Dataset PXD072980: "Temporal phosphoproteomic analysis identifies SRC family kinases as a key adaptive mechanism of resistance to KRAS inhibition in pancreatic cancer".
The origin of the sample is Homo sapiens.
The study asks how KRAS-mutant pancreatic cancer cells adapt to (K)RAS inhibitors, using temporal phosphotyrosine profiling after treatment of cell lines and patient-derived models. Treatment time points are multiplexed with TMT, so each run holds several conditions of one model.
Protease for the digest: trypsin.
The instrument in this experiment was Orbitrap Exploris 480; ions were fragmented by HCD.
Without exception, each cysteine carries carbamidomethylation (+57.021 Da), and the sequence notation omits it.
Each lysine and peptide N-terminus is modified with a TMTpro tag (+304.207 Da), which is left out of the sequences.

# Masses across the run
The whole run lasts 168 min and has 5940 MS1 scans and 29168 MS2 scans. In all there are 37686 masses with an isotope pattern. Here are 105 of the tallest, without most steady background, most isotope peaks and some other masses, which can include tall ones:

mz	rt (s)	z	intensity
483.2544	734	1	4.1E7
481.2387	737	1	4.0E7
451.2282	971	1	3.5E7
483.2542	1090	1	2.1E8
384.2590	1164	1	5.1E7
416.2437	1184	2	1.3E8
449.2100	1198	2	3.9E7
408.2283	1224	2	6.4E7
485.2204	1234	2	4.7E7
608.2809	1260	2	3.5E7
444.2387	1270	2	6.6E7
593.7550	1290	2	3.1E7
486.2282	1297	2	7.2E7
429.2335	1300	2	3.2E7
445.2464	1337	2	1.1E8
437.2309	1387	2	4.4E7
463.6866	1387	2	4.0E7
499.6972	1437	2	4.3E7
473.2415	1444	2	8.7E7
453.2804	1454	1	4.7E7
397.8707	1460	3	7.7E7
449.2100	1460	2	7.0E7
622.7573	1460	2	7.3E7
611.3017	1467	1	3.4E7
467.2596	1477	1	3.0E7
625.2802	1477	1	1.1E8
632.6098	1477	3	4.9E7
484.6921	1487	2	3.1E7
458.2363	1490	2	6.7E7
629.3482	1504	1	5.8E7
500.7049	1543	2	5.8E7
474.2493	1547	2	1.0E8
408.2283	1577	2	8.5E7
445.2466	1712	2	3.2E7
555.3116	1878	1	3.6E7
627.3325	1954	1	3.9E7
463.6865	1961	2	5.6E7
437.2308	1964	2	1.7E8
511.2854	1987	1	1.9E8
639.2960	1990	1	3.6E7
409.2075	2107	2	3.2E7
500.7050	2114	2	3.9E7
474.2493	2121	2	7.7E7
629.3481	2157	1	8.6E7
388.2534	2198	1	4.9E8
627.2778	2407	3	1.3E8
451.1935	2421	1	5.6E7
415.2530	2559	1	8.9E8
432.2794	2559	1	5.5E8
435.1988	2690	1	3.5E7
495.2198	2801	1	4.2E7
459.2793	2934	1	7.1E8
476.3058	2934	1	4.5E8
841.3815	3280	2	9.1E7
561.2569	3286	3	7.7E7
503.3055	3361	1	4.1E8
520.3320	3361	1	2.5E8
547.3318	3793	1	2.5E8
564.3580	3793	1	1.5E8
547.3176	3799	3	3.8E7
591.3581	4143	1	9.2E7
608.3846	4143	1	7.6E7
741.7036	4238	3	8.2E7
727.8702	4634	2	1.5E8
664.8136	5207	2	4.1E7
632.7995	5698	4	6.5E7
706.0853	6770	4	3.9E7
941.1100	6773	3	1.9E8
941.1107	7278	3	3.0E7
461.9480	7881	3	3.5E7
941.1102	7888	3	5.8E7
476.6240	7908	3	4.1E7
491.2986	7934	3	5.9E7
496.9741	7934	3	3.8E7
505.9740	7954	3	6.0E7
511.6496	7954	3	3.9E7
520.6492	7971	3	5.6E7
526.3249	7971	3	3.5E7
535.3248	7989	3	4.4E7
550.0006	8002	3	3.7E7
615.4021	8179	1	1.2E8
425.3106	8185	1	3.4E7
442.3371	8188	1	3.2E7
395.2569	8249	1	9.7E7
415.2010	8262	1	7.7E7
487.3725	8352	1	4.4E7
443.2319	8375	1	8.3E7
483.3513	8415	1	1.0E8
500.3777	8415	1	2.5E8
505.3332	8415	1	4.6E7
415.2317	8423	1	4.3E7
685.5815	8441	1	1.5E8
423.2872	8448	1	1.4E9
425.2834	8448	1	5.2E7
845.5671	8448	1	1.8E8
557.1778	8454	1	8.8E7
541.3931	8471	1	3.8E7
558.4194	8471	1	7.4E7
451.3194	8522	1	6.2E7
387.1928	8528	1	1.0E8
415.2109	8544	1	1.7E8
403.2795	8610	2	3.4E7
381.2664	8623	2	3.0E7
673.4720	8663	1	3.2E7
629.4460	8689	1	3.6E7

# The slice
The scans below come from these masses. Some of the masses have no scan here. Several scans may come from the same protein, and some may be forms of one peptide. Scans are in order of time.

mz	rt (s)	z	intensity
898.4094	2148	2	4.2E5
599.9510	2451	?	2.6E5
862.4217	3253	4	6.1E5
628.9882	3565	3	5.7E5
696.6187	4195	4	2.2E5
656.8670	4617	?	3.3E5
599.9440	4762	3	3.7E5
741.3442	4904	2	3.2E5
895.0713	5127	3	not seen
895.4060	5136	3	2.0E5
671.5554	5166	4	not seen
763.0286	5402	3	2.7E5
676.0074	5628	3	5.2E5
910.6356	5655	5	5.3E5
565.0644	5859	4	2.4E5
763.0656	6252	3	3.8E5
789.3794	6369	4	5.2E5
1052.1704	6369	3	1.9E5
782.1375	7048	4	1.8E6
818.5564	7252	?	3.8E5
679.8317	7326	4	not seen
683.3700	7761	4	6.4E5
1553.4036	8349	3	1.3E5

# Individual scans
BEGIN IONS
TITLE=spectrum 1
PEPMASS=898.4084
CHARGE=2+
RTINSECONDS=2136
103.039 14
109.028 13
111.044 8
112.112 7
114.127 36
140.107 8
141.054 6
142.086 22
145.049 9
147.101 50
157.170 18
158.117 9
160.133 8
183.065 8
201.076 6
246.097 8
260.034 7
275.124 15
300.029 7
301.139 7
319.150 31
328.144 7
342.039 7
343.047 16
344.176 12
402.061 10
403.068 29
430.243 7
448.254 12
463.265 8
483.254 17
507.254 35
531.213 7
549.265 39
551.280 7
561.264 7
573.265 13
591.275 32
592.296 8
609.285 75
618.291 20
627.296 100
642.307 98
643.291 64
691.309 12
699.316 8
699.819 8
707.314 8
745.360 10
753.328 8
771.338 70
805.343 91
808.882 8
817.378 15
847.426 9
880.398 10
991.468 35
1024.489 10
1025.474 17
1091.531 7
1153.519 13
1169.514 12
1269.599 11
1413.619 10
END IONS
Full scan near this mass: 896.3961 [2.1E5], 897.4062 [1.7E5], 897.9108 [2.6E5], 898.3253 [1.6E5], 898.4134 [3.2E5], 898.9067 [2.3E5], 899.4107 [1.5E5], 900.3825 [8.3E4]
Peptide call: unassigned

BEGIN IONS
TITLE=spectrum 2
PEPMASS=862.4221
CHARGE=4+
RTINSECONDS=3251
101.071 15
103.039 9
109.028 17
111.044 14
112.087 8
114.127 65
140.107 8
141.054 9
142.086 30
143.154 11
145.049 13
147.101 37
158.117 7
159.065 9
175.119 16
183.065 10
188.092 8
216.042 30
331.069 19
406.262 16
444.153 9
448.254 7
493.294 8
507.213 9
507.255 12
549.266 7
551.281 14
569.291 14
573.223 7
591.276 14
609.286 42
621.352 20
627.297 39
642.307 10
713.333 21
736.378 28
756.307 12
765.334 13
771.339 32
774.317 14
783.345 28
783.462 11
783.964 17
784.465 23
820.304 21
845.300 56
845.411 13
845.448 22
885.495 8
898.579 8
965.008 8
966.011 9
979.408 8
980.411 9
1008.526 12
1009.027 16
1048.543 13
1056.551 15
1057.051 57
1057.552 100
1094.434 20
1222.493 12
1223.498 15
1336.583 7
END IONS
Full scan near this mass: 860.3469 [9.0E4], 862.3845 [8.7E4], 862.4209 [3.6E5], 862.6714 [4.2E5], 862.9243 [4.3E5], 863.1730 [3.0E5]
Peptide call: TSQDY[Phospho]DQLPSCSDGSQAPARPPKPR, 90%
Protein: E3 ubiquitin-protein ligase CBL-B (CBLB, Q13191)
Assignments:
216.042 → imm Y(ph)
736.378 → b4
784.465 → y12^2 iso2
621.352 → b3
1094.434 → b6
783.964 → y12^2 iso1
175.119 → y1
406.262 → b1
1223.498 → b7 iso1
1056.551 → y17^2
101.071 → imm Q
1222.493 → b7
783.462 → y12^2
980.411 → b5 iso1
493.294 → b2
898.579 → y5
112.087 → imm R-17
979.408 → b5

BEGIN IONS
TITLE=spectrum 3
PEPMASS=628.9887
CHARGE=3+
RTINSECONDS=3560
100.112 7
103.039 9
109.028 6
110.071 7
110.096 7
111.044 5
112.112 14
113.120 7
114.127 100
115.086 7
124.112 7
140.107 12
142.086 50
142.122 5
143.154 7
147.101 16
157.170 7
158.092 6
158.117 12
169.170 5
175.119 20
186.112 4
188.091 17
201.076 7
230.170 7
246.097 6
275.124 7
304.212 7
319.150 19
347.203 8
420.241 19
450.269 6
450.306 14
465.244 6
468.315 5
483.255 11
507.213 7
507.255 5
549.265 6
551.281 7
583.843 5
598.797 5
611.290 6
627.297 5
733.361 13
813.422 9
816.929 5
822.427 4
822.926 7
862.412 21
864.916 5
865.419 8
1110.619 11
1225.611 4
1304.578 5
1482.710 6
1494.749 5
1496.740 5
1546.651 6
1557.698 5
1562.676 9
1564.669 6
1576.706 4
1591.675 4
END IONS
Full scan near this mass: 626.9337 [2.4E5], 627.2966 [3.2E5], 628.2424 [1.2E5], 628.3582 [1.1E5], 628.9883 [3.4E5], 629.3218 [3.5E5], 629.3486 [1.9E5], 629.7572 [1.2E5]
Peptide call: DWQKY[Phospho]ETAR, 90%
Protein: DNA topoisomerase 1 (TOP1, P11387)
Assignments:
175.119 → y1
420.241 → b1
733.361 → y8^2
347.203 → y3
158.092 → y1-17
583.843 → b4^2

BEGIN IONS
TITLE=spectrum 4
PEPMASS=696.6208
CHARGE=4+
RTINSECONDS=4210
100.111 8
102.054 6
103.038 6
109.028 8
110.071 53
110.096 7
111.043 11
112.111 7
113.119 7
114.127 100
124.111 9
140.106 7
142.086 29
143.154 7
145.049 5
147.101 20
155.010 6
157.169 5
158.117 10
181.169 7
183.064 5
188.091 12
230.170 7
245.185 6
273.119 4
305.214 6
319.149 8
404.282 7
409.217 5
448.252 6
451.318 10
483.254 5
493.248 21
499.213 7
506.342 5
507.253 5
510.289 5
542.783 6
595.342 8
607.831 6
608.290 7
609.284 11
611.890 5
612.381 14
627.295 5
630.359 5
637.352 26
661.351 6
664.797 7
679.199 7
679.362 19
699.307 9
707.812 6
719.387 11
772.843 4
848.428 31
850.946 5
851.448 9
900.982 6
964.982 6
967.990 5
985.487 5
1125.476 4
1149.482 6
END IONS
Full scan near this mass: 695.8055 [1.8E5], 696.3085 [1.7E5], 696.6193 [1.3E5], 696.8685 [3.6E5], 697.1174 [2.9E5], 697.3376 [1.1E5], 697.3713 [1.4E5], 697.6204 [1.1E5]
Peptide call: VGEEEHVY[Phospho]SFPNKQK, 98%
Protein: Paxillin (PXN, P49023)
Assignments:
110.071 → imm H
848.428 → b5
493.248 → b6^2
719.387 → b4
451.318 → y1
404.282 → b1
707.812 → b9^2
305.214 → tag ion
102.054 → imm E
542.783 → b7^2
611.890 → y5^2
506.342 → y3^2
985.487 → b6

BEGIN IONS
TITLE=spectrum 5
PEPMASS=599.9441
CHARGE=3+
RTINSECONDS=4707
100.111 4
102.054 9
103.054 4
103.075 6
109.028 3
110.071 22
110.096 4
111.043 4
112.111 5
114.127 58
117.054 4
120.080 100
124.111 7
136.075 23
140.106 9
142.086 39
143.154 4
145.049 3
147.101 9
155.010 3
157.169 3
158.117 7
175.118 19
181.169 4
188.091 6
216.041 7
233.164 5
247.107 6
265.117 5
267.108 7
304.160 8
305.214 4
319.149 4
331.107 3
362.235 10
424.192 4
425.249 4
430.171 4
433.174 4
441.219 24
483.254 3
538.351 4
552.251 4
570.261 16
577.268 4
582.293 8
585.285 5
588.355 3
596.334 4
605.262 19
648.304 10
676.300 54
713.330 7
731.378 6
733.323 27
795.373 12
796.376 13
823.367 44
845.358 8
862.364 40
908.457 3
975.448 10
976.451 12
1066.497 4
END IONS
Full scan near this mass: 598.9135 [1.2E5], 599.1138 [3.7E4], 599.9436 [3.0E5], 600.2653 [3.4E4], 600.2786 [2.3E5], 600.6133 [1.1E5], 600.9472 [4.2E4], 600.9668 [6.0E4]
Peptide call: GY[Phospho]AFIEYEHER, 99%
Protein: U1 small nuclear ribonucleoprotein 70 kDa (SNRNP70, P08621)
Assignments:
120.080 → imm F
676.300 → b3
823.367 → b4
862.364 → y6
733.323 → y5
441.219 → y3
136.075 → imm Y
110.071 → imm H
175.118 → y1
605.262 → b2
570.261 → y4
795.373 → a4
648.304 → a3
362.235 → b1
975.448 → y7
102.054 → imm E
304.160 → y2
216.041 → imm Y(ph)
267.108 → int(EH)
552.251 → y4-18
430.171 → int(YEH)
424.192 → y3-17
577.268 → a2
305.214 → tag ion

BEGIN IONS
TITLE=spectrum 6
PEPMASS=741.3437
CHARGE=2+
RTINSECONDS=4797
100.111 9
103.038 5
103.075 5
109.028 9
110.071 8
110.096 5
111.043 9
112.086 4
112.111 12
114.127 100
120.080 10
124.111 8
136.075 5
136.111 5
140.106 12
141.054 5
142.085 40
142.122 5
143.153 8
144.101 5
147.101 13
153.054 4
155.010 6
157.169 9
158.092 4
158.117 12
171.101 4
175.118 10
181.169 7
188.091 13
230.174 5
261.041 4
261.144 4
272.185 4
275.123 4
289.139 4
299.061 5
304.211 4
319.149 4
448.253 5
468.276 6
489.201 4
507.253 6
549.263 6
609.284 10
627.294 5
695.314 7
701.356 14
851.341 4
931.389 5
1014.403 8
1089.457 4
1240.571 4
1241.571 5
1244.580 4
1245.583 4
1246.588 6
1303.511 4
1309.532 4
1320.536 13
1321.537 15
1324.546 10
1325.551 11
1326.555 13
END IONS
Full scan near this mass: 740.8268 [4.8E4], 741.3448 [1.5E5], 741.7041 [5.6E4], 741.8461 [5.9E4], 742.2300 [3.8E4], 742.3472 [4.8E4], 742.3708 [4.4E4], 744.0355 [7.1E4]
Peptide call: YYGY[Phospho]TGAFR, 85% / YY[Phospho]GYTGAFR, 5%
Protein: Serotransferrin (TF, Q29443, Bos taurus) (or a close relative), a common contaminant
Assignments for the first candidate:
120.080 → imm F
175.118 → y1
1014.403 → y8
468.276 → b1
136.075 → imm Y
931.389 → b4
851.341 → y7
1089.457 → b6
112.086 → imm R-17
158.092 → y1-17

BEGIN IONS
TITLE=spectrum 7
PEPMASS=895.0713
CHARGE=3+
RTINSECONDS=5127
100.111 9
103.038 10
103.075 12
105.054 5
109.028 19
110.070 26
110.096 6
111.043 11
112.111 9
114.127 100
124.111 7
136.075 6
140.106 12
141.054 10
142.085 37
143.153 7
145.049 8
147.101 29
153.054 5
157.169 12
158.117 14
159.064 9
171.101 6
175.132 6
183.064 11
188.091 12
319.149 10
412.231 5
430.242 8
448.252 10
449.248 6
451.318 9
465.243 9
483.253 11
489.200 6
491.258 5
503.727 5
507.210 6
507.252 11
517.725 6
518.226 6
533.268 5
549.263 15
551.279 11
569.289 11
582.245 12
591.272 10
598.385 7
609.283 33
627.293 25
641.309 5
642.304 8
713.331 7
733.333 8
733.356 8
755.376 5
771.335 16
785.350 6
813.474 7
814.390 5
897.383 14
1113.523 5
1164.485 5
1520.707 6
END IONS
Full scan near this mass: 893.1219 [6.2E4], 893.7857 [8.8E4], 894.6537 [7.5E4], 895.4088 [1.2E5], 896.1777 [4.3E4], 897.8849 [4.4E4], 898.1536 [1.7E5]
Peptide call: CACSNHEPYFGY[Phospho]SGAFK, 85%
Protein: Serotransferrin (TF, Q29443, Bos taurus), a common contaminant
Assignments:
110.070 → imm H
897.383 → b5
582.245 → b7^2
451.318 → y1
465.243 → b1
598.385 → y2
813.474 → y5
136.075 → imm Y
1520.707 → y10
518.226 → b6^2 iso1
517.725 → b6^2
1113.523 → y7

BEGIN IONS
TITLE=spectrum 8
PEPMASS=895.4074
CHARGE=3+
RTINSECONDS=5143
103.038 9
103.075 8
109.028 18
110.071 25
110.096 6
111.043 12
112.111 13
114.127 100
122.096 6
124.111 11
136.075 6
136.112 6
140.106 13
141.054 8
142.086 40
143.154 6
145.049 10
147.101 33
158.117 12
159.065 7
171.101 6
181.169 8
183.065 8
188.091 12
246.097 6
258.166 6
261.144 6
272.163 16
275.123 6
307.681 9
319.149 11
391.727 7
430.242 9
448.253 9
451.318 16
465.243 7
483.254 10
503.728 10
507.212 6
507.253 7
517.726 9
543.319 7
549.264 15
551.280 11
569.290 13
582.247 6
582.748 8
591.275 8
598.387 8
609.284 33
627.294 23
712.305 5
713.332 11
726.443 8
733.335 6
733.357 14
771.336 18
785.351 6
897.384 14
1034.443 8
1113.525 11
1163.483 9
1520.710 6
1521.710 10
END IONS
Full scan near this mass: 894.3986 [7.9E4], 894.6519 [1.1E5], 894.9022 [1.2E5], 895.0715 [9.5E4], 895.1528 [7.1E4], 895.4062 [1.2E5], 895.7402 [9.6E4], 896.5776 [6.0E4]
Peptide call: CACSNHEPYFGY[Phospho]SGAFK selected as M+1, 90%
Protein: Serotransferrin (TF, Q29443, Bos taurus), a common contaminant
Assignments:
110.071 → imm H
451.318 → y1
897.384 → b5
1113.525 → y7
1521.710 → y10 iso1
1163.483 → b7
517.726 → b6^2
1034.443 → b6
582.748 → b7^2 iso1
598.387 → y2
726.443 → y4
465.243 → b1
582.247 → b7^2
136.075 → imm Y
1520.710 → y10
712.305 → b9^2

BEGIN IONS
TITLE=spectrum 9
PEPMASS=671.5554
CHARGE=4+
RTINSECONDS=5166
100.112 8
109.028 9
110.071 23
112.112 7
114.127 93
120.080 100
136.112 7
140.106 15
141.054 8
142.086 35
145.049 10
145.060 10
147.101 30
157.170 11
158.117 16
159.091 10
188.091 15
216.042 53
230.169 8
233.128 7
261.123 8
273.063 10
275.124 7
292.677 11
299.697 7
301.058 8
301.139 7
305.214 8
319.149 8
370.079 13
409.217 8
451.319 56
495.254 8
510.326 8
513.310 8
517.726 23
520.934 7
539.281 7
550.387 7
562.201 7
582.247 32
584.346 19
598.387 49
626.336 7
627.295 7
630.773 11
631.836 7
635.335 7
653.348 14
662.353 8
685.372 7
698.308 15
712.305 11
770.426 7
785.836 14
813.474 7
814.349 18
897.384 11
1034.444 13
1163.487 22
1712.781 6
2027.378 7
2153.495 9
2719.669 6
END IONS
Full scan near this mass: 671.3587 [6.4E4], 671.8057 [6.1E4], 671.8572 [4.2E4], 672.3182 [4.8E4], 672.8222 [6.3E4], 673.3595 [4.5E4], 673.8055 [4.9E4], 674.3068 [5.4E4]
The same neutral mass as scan 7, in a different charge state. Shared peaks include that scan's b5, b6^2, b7^2, y1, y2 and y5.
Peptide call: CACSNHEPYFGY[Phospho]SGAFK, 99%
Protein: Serotransferrin (TF, Q29443, Bos taurus), a common contaminant
Assignments:
120.080 → imm F
451.319 → y1
216.042 → imm Y(ph)
598.387 → y2
582.247 → b7^2
517.726 → b6^2
110.071 → imm H
1163.487 → b7
814.349 → b11^2
785.836 → b10^2
1034.444 → b6
897.384 → b5
630.773 → b8^2
712.305 → b9^2
305.214 → tag ion
299.697 → y2^2
813.474 → y5

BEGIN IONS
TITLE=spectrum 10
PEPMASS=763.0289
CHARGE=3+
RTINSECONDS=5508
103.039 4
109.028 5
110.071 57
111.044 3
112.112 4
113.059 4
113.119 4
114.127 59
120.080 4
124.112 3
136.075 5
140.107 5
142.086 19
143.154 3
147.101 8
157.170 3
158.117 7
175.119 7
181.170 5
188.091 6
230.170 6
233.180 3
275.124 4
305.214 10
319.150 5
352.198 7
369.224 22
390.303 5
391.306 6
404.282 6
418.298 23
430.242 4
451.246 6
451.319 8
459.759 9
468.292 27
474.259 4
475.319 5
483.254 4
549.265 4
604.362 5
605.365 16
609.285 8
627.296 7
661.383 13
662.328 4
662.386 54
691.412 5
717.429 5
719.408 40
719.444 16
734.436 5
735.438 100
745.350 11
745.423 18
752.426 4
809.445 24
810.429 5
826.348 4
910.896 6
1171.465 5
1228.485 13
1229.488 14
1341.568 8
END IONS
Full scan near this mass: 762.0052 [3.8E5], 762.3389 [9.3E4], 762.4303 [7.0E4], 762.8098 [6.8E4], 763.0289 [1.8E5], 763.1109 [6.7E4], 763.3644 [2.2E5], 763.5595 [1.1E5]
Peptide call: VFSNGHLGSEEY[Phospho]DVPPR, 99%
Protein: E3 ubiquitin-protein ligase CBL-B (CBLB, Q13191)
Assignments:
110.071 → imm H
468.292 → y4
809.445 → b5
369.224 → y3
1229.488 → y10 iso1
1228.485 → y10
305.214 → tag ion
1341.568 → y11
352.198 → y3-17
175.119 → y1
404.282 → b1
136.075 → imm Y
1171.465 → y9
826.348 → y6
120.080 → imm F
752.426 → b4

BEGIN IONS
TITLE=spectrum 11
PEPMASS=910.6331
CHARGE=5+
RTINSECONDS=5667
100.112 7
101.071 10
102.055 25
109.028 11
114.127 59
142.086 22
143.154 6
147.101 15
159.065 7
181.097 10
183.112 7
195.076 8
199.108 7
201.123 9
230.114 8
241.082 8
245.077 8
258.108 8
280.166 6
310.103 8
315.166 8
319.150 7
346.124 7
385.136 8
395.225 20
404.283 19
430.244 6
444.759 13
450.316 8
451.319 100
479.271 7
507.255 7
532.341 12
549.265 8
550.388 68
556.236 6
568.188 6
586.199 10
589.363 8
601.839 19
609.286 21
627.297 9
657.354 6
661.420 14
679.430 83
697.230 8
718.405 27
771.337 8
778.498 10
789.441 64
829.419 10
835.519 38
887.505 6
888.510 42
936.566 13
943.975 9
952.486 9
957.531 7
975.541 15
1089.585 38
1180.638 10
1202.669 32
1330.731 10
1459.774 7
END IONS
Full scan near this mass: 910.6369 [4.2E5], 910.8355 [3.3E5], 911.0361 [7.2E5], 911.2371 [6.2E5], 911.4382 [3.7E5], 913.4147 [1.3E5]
Peptide call: VQGEAVSNIQENTQTPT[Phospho]VQEESEEEEVDETGVEVK, 30% / VQGEAVSNIQENTQT[Phospho]PTVQEESEEEEVDETGVEVK, 30% / VQGEAVSNIQENTQTPTVQEES[Phospho]EEEEVDETGVEVK, 25% / VQGEAVSNIQENT[Phospho]QTPTVQEESEEEEVDETGVEVK, 10%
Protein: Nascent polypeptide-associated complex subunit alpha (NACA, Q13765)
Assignments for the first candidate:
451.319 → y1
679.430 → y3
550.388 → y2
789.441 → b5
888.510 → b6
1089.585 → b8
835.519 → y5
1202.669 → b9
718.405 → b4
102.055 → imm E
404.283 → b1
975.541 → b7
661.420 → y3-18
936.566 → y6
532.341 → b2
1180.638 → y8
1330.731 → b10
101.071 → imm Q
778.498 → y4
181.097 → int(TP-18)
258.108 → int(QE)
230.114 → int(TQ)
245.077 → int(DE)
315.166 → int(SNI)
589.363 → b3
1459.774 → b11
346.124 → int(EES)
199.108 → int(TP)
957.531 → b7-18

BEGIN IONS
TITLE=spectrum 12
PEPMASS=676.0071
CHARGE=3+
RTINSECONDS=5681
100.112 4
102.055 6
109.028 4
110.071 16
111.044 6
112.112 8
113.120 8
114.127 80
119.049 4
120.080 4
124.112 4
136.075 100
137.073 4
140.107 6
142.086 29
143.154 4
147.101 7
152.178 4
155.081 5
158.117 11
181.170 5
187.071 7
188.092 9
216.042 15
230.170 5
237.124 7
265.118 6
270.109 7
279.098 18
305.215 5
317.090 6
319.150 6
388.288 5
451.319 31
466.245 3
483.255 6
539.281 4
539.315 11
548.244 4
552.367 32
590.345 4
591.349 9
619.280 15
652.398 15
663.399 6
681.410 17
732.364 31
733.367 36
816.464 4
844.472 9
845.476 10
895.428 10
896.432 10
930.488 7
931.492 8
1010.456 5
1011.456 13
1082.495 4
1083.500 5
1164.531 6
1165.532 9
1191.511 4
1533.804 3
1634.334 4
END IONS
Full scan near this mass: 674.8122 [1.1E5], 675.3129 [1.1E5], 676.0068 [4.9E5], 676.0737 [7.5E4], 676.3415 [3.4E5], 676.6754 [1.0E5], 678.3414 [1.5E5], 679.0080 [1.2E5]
Peptide call: Y[Phospho]ALYDATYETK, 85% / YALY[Phospho]DATYETK, 15%
Protein: Cofilin-1 (CFL1, P23528) (or a close relative)
Assignments for the first candidate:
136.075 → imm Y
552.367 → y2
451.319 → y1
732.364 → b3
681.410 → y3
619.280 → b2
216.042 → imm Y(ph)
896.432 → b4 iso1
895.428 → b4
844.472 → y4
102.055 → imm E
663.399 → y3-18
1164.531 → b7-18
305.215 → tag ion
1010.456 → b5
548.244 → b1

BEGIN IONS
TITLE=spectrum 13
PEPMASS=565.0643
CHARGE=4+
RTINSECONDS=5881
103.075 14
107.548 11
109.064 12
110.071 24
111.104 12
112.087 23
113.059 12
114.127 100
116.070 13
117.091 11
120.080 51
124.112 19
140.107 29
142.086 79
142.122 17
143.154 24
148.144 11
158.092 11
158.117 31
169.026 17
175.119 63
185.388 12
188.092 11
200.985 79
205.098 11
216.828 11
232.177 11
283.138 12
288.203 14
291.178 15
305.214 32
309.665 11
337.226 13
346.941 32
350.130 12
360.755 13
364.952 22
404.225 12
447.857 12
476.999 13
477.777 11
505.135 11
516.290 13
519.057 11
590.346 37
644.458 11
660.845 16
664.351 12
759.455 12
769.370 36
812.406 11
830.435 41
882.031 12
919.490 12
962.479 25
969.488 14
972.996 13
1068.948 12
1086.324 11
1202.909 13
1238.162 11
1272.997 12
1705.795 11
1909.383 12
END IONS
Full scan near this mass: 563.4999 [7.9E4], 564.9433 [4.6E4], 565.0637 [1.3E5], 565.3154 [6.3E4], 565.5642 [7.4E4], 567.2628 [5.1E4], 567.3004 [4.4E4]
Peptide call: HRPELIEY[Phospho]DKLR, 99%
Protein: Alpha-actinin-4 (ACTN4, O43707)
Assignments:
175.119 → y1
830.435 → y10^2
590.346 → b7^2
769.370 → b9^2
305.214 → tag ion
110.071 → imm H
112.087 → imm R-17
660.845 → y7^2
291.178 → b2-17^2
288.203 → y2
360.755 → y3^2
404.225 → b4-17^2
158.092 → y1-17

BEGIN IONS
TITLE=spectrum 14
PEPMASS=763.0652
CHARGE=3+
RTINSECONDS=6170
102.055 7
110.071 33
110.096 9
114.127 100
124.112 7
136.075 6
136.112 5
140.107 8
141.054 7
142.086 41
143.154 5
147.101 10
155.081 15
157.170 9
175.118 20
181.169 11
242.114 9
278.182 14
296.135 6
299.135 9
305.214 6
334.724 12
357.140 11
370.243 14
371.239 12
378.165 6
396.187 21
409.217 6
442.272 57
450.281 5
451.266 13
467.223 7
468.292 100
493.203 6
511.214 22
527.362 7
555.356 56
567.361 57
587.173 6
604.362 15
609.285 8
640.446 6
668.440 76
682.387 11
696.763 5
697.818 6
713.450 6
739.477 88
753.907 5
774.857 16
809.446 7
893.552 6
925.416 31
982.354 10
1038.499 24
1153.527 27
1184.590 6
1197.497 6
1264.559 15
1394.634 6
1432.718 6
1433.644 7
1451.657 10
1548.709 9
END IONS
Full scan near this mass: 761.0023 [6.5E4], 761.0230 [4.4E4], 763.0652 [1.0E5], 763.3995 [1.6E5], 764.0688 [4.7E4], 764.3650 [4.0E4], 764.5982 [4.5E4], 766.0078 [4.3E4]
Peptide call: unidentified

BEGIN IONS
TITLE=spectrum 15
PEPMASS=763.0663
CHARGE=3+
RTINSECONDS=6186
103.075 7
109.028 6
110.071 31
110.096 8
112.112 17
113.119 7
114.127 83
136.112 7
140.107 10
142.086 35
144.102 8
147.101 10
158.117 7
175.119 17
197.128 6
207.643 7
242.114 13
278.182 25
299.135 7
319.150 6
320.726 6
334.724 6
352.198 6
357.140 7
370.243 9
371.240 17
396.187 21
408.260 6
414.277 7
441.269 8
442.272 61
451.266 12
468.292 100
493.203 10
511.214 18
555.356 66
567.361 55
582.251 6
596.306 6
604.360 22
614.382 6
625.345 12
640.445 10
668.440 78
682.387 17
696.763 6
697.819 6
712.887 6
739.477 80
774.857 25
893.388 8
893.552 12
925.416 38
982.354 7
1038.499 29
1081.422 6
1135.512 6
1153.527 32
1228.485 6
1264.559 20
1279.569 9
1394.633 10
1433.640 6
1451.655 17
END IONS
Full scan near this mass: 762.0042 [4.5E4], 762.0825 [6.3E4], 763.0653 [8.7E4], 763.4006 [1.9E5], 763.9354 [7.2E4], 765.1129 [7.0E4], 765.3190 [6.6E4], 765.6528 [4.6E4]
Peptide call: no peptide assigned

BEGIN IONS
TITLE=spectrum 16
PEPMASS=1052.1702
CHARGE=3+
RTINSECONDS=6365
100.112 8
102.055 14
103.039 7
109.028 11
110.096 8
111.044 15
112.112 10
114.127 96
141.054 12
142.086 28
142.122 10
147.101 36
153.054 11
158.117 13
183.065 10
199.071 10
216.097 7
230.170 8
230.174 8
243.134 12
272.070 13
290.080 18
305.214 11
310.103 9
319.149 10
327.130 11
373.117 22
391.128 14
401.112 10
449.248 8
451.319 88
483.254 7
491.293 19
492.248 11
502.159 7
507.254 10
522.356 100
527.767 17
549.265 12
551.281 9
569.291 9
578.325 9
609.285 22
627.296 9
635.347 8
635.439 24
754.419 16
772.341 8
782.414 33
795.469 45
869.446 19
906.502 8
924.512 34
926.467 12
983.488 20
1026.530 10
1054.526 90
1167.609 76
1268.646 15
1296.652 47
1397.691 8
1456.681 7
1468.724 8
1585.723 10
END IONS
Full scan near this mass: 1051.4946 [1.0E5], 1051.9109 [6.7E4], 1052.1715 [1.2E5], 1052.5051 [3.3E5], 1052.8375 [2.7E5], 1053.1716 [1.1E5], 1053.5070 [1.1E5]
Peptide call: WSGFSGGAIECETAENTEECIAK, 99%
Protein: Serotransferrin (TF, Q29443, Bos taurus), a common contaminant
Assignments:
522.356 → y2
1054.526 → b8
451.319 → y1
1167.609 → b9
1296.652 → b10
795.469 → y4
924.512 → y5
782.414 → b4
635.439 → y3
373.117 → int(CET-18)
983.488 → b7
869.446 → b5
491.293 → b1
290.080 → int(EC)
754.419 → a4
1268.646 → y8
391.128 → int(CET)
102.055 → imm E
272.070 → int(EC-18)
926.467 → b6
243.134 → int(IE)
305.214 → tag ion
1026.530 → a8
1585.723 → b12
578.325 → b2
569.291 → y7-17^2
635.347 → b3
906.502 → y5-18
1397.691 → y9
1468.724 → y10
1456.681 → b11
216.097 → int(NT)

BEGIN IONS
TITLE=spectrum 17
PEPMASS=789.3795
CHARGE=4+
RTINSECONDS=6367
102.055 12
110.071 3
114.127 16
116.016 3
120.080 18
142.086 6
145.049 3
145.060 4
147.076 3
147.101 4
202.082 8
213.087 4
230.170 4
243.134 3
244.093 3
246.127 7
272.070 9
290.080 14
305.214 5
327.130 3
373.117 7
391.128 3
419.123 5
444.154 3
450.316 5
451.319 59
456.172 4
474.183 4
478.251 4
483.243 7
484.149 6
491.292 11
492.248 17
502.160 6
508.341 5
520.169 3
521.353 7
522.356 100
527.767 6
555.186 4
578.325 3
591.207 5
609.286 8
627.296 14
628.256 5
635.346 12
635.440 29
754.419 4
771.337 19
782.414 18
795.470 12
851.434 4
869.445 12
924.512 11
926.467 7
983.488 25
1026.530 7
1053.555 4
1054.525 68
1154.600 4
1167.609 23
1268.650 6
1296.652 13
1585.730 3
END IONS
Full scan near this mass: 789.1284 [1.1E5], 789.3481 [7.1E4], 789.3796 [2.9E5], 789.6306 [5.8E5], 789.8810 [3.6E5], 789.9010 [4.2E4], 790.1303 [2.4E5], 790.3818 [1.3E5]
The same neutral mass as scan 16, at another charge and at about the same time. Shared peaks include scan 16's b10, b12, y1, y2, y3, y4, y5 and y8.
Peptide call: WSGFSGGAIECETAENTEECIAK, 99%
Protein: Serotransferrin (TF, Q29443, Bos taurus), a common contaminant
Assignments:
522.356 → y2
1054.525 → b8
451.319 → y1
635.440 → y3
983.488 → b7
1167.609 → b9
782.414 → b4
120.080 → imm F
290.080 → int(EC)
1296.652 → b10
635.346 → b3
795.470 → y4
102.055 → imm E
869.445 → b5
924.512 → y5
491.292 → b1
272.070 → int(EC-18)
202.082 → int(SGG)
1026.530 → a8
926.467 → b6
373.117 → int(CET-18)
1268.650 → y8
419.123 → int(ECE)
305.214 → tag ion
1154.600 → y7
1053.555 → y6
754.419 → a4
851.434 → b5-18
145.060 → int(SG)
474.183 → int(ENTE)
1585.730 → b12
578.325 → b2
243.134 → int(IE)
244.093 → int(EN)
520.169 → int(ECET)
391.128 → int(CET)

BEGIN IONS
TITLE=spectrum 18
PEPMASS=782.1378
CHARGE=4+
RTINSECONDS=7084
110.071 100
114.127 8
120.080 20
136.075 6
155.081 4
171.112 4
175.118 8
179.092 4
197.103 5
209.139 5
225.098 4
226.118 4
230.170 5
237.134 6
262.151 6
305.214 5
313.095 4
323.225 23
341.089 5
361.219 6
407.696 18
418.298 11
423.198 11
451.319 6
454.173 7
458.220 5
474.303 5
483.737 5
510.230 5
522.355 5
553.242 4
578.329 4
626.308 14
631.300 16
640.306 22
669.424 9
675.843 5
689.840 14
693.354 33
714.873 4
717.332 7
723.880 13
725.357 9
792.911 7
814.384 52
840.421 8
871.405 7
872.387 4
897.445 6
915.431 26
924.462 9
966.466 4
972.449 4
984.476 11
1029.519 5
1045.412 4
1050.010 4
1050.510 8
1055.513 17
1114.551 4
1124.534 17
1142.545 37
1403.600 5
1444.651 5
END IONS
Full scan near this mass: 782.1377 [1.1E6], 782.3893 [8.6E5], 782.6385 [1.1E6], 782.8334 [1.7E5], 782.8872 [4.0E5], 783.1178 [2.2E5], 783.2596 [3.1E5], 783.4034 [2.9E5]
Peptide call: IM[Oxidation]SLVDPNHSGLVT[Phospho]FQAFIDFMSR, 50% / IM[Oxidation]S[Phospho]LVDPNHSGLVTFQAFIDFMSR, 25% / IM[Oxidation]SLVDPNHS[Phospho]GLVTFQAFIDFMSR, 15%
Protein: Alpha-actinin-4 (ACTN4, O43707)
Assignments for the first candidate:
110.071 → imm H
915.431 → y7
120.080 → imm F
631.300 → y10^2
418.298 → b1
924.462 → b14-17^2
175.118 → y1
792.911 → b12^2
897.445 → y7-18
262.151 → y2
305.214 → tag ion
197.103 → y3^2
458.220 → y7^2
1114.551 → y9

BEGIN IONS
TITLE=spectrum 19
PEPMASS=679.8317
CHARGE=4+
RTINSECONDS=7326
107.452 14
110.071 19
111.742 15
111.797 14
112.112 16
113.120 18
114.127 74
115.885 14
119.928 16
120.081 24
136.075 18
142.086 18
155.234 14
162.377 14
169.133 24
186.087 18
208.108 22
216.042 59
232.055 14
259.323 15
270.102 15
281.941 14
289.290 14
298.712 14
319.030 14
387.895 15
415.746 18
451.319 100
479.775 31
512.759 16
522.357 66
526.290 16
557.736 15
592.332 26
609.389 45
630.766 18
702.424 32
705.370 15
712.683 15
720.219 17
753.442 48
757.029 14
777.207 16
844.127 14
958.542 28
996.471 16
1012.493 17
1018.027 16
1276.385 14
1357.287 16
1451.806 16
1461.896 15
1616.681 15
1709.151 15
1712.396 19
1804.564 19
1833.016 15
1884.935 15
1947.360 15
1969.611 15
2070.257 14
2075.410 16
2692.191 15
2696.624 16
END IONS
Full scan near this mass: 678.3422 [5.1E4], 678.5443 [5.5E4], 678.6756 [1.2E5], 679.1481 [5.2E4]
Peptide call: FIHQQPQSSS[Phospho]PVY[Phospho]GSSAK, 70% / FIHQQPQSS[Phospho]SPVY[Phospho]GSSAK, 15% / FIHQQPQS[Phospho]SSPVY[Phospho]GSSAK, 10%
Protein: Paxillin (PXN, P49023)
Assignments for the first candidate:
451.319 → y1
522.357 → y2
216.042 → imm Y(ph)
753.442 → y5
609.389 → y3
702.424 → b3
479.775 → b5^2
958.542 → b5
592.332 → b7^2
120.081 → imm F
110.071 → imm H
136.075 → imm Y
415.746 → b4^2
996.471 → y6

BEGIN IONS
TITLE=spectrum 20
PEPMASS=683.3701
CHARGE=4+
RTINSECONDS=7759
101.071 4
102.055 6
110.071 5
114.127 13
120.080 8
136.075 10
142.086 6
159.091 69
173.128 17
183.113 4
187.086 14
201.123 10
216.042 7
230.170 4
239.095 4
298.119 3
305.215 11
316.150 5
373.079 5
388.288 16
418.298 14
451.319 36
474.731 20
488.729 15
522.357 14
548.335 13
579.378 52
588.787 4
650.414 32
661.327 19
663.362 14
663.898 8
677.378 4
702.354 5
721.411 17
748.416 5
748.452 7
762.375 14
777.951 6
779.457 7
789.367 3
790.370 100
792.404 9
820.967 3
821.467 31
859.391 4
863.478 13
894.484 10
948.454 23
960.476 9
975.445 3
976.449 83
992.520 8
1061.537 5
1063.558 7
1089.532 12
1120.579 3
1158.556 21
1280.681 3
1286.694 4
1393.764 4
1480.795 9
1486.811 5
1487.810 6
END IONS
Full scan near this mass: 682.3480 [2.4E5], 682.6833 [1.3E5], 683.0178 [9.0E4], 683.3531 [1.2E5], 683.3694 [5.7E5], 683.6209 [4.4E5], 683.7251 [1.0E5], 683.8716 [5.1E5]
Peptide call: LY[Phospho]EWISIDKDEAGAK, 99%
Protein: Phosphatidylinositol 3,4,5-trisphosphate 5-phosphatase 2 (INPPL1, O15357)
Assignments:
790.370 → b3
976.449 → b4
159.091 → imm W
579.378 → y3
451.319 → y1
650.414 → y4
821.467 → y10^2
948.454 → a4
1158.556 → b6-18
661.327 → b2
721.411 → y8^2
173.128 → int(IS-28)
762.375 → a3
418.298 → b1
522.357 → y2
663.362 → int(DKD)
548.335 → int(DK)
1089.532 → b5
305.215 → tag ion
136.075 → imm Y
894.484 → y6
201.123 → int(IS)
792.404 → int(DKDE)
663.898 → y7^2
748.452 → int(SIDK)
216.042 → imm Y(ph)
779.457 → y5
777.951 → y9^2
102.055 → imm E
373.079 → int(Y[Phospho]E)
1061.537 → a5
316.150 → int(SID)
748.416 → int(KDEA)
183.113 → int(IS-18)
677.378 → int(KDE)

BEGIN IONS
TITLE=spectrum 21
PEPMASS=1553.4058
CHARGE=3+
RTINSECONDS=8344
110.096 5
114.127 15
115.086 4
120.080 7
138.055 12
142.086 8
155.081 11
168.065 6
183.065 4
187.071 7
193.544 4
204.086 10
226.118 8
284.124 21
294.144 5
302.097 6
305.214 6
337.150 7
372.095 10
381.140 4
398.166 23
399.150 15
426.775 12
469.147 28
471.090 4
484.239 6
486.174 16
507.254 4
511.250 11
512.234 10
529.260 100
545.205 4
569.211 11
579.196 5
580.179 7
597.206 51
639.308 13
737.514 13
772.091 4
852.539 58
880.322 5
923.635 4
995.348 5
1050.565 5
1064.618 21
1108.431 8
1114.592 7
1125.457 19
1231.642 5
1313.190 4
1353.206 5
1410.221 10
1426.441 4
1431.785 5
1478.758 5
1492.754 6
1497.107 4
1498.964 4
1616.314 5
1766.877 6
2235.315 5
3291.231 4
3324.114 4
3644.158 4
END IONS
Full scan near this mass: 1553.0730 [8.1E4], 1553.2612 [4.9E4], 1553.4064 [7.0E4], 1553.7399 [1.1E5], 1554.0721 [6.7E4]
Peptide call: KDPDERPTFEYIQSFLEDYFTATEPQY[Phospho]QPGENL selected as M+2, 90%
Protein: Tyrosine-protein kinase Yes (YES1, P07947)
Assignments:
529.260 → y5
852.539 → b2
597.206 → int(PQY[Phospho]Q)
469.147 → int(PQY[Phospho])
398.166 → int(PGEN)
1064.618 → b4
284.124 → int(PGE)
1125.457 → y9
639.308 → y6-18
737.514 → b1
426.775 → b2^2
155.081 → int(PG)
511.250 → y5-18
512.234 → y5-17
1410.221 → b18^2
372.095 → int(QY[Phospho])
226.118 → int(PQ)
1108.431 → y9-17
187.071 → int(GE)
1114.592 → b13^2
120.080 → imm F
305.214 → tag ion
1050.565 → b12^2
1231.642 → b15^2

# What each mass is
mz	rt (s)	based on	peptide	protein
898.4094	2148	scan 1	not assigned	-
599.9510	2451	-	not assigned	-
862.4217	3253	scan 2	TSQDY[Phospho]DQLPSCSDGSQAPARPPKPR	CBLB
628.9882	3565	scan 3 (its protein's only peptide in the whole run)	DWQKY[Phospho]ETAR	TOP1 (rests on one peptide)
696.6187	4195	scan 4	VGEEEHVY[Phospho]SFPNKQK	PXN
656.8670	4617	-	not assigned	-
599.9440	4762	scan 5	GY[Phospho]AFIEYEHER	SNRNP70
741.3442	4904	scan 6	YYGY[Phospho]TGAFR (site uncertain)	TF of Bos taurus (or a close relative), a contaminant
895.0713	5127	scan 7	CACSNHEPYFGY[Phospho]SGAFK	TF of Bos taurus, a contaminant
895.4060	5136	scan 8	CACSNHEPYFGY[Phospho]SGAFK selected as M+1	TF of Bos taurus, a contaminant
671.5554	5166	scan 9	CACSNHEPYFGY[Phospho]SGAFK	TF of Bos taurus, a contaminant
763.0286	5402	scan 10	VFSNGHLGSEEY[Phospho]DVPPR	CBLB
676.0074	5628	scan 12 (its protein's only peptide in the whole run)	Y[Phospho]ALYDATYETK (site uncertain)	CFL1 (or a close relative) (rests on one peptide)
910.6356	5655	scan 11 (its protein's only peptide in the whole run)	VQGEAVSNIQENTQTPT[Phospho]VQEESEEEEVDETGVEVK (site uncertain)	NACA (rests on one peptide)
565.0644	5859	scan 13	HRPELIEY[Phospho]DKLR	ACTN4
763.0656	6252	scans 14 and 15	not assigned	-
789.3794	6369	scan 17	WSGFSGGAIECETAENTEECIAK	TF of Bos taurus, a contaminant
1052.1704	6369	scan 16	WSGFSGGAIECETAENTEECIAK	TF of Bos taurus, a contaminant
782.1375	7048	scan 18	IM[Oxidation]SLVDPNHSGLVT[Phospho]FQAFIDFMSR (site uncertain)	ACTN4
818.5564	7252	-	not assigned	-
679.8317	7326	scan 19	FIHQQPQSSS[Phospho]PVY[Phospho]GSSAK (site uncertain)	PXN
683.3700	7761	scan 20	LY[Phospho]EWISIDKDEAGAK	INPPL1
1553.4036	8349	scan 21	KDPDERPTFEYIQSFLEDYFTATEPQY[Phospho]QPGENL selected as M+2	YES1

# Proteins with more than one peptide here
- Scans 2 and 10: 2 peptides of E3 ubiquitin-protein ligase CBL-B (CBLB, Q13191). These scans cover residues 654-670 and 885-909 of its 982 residues.
- Scans 4 and 19: 2 peptides of Paxillin (PXN, P49023). These scans cover residues 76-93 and 111-125 of its 591 residues.
- Scans 6, 7, 8, 9, 16 and 17: 3 peptides of Serotransferrin (TF, Q29443, Bos taurus), a common contaminant. These scans cover residues 200-216, 380-402 and 540-548 of its 704 residues. 1 of the peptides could also come from a close relative.
- Scans 13 and 18: 2 peptides of Alpha-actinin-4 (ACTN4, O43707). These scans cover residues 205-216 and 814-837 of its 911 residues.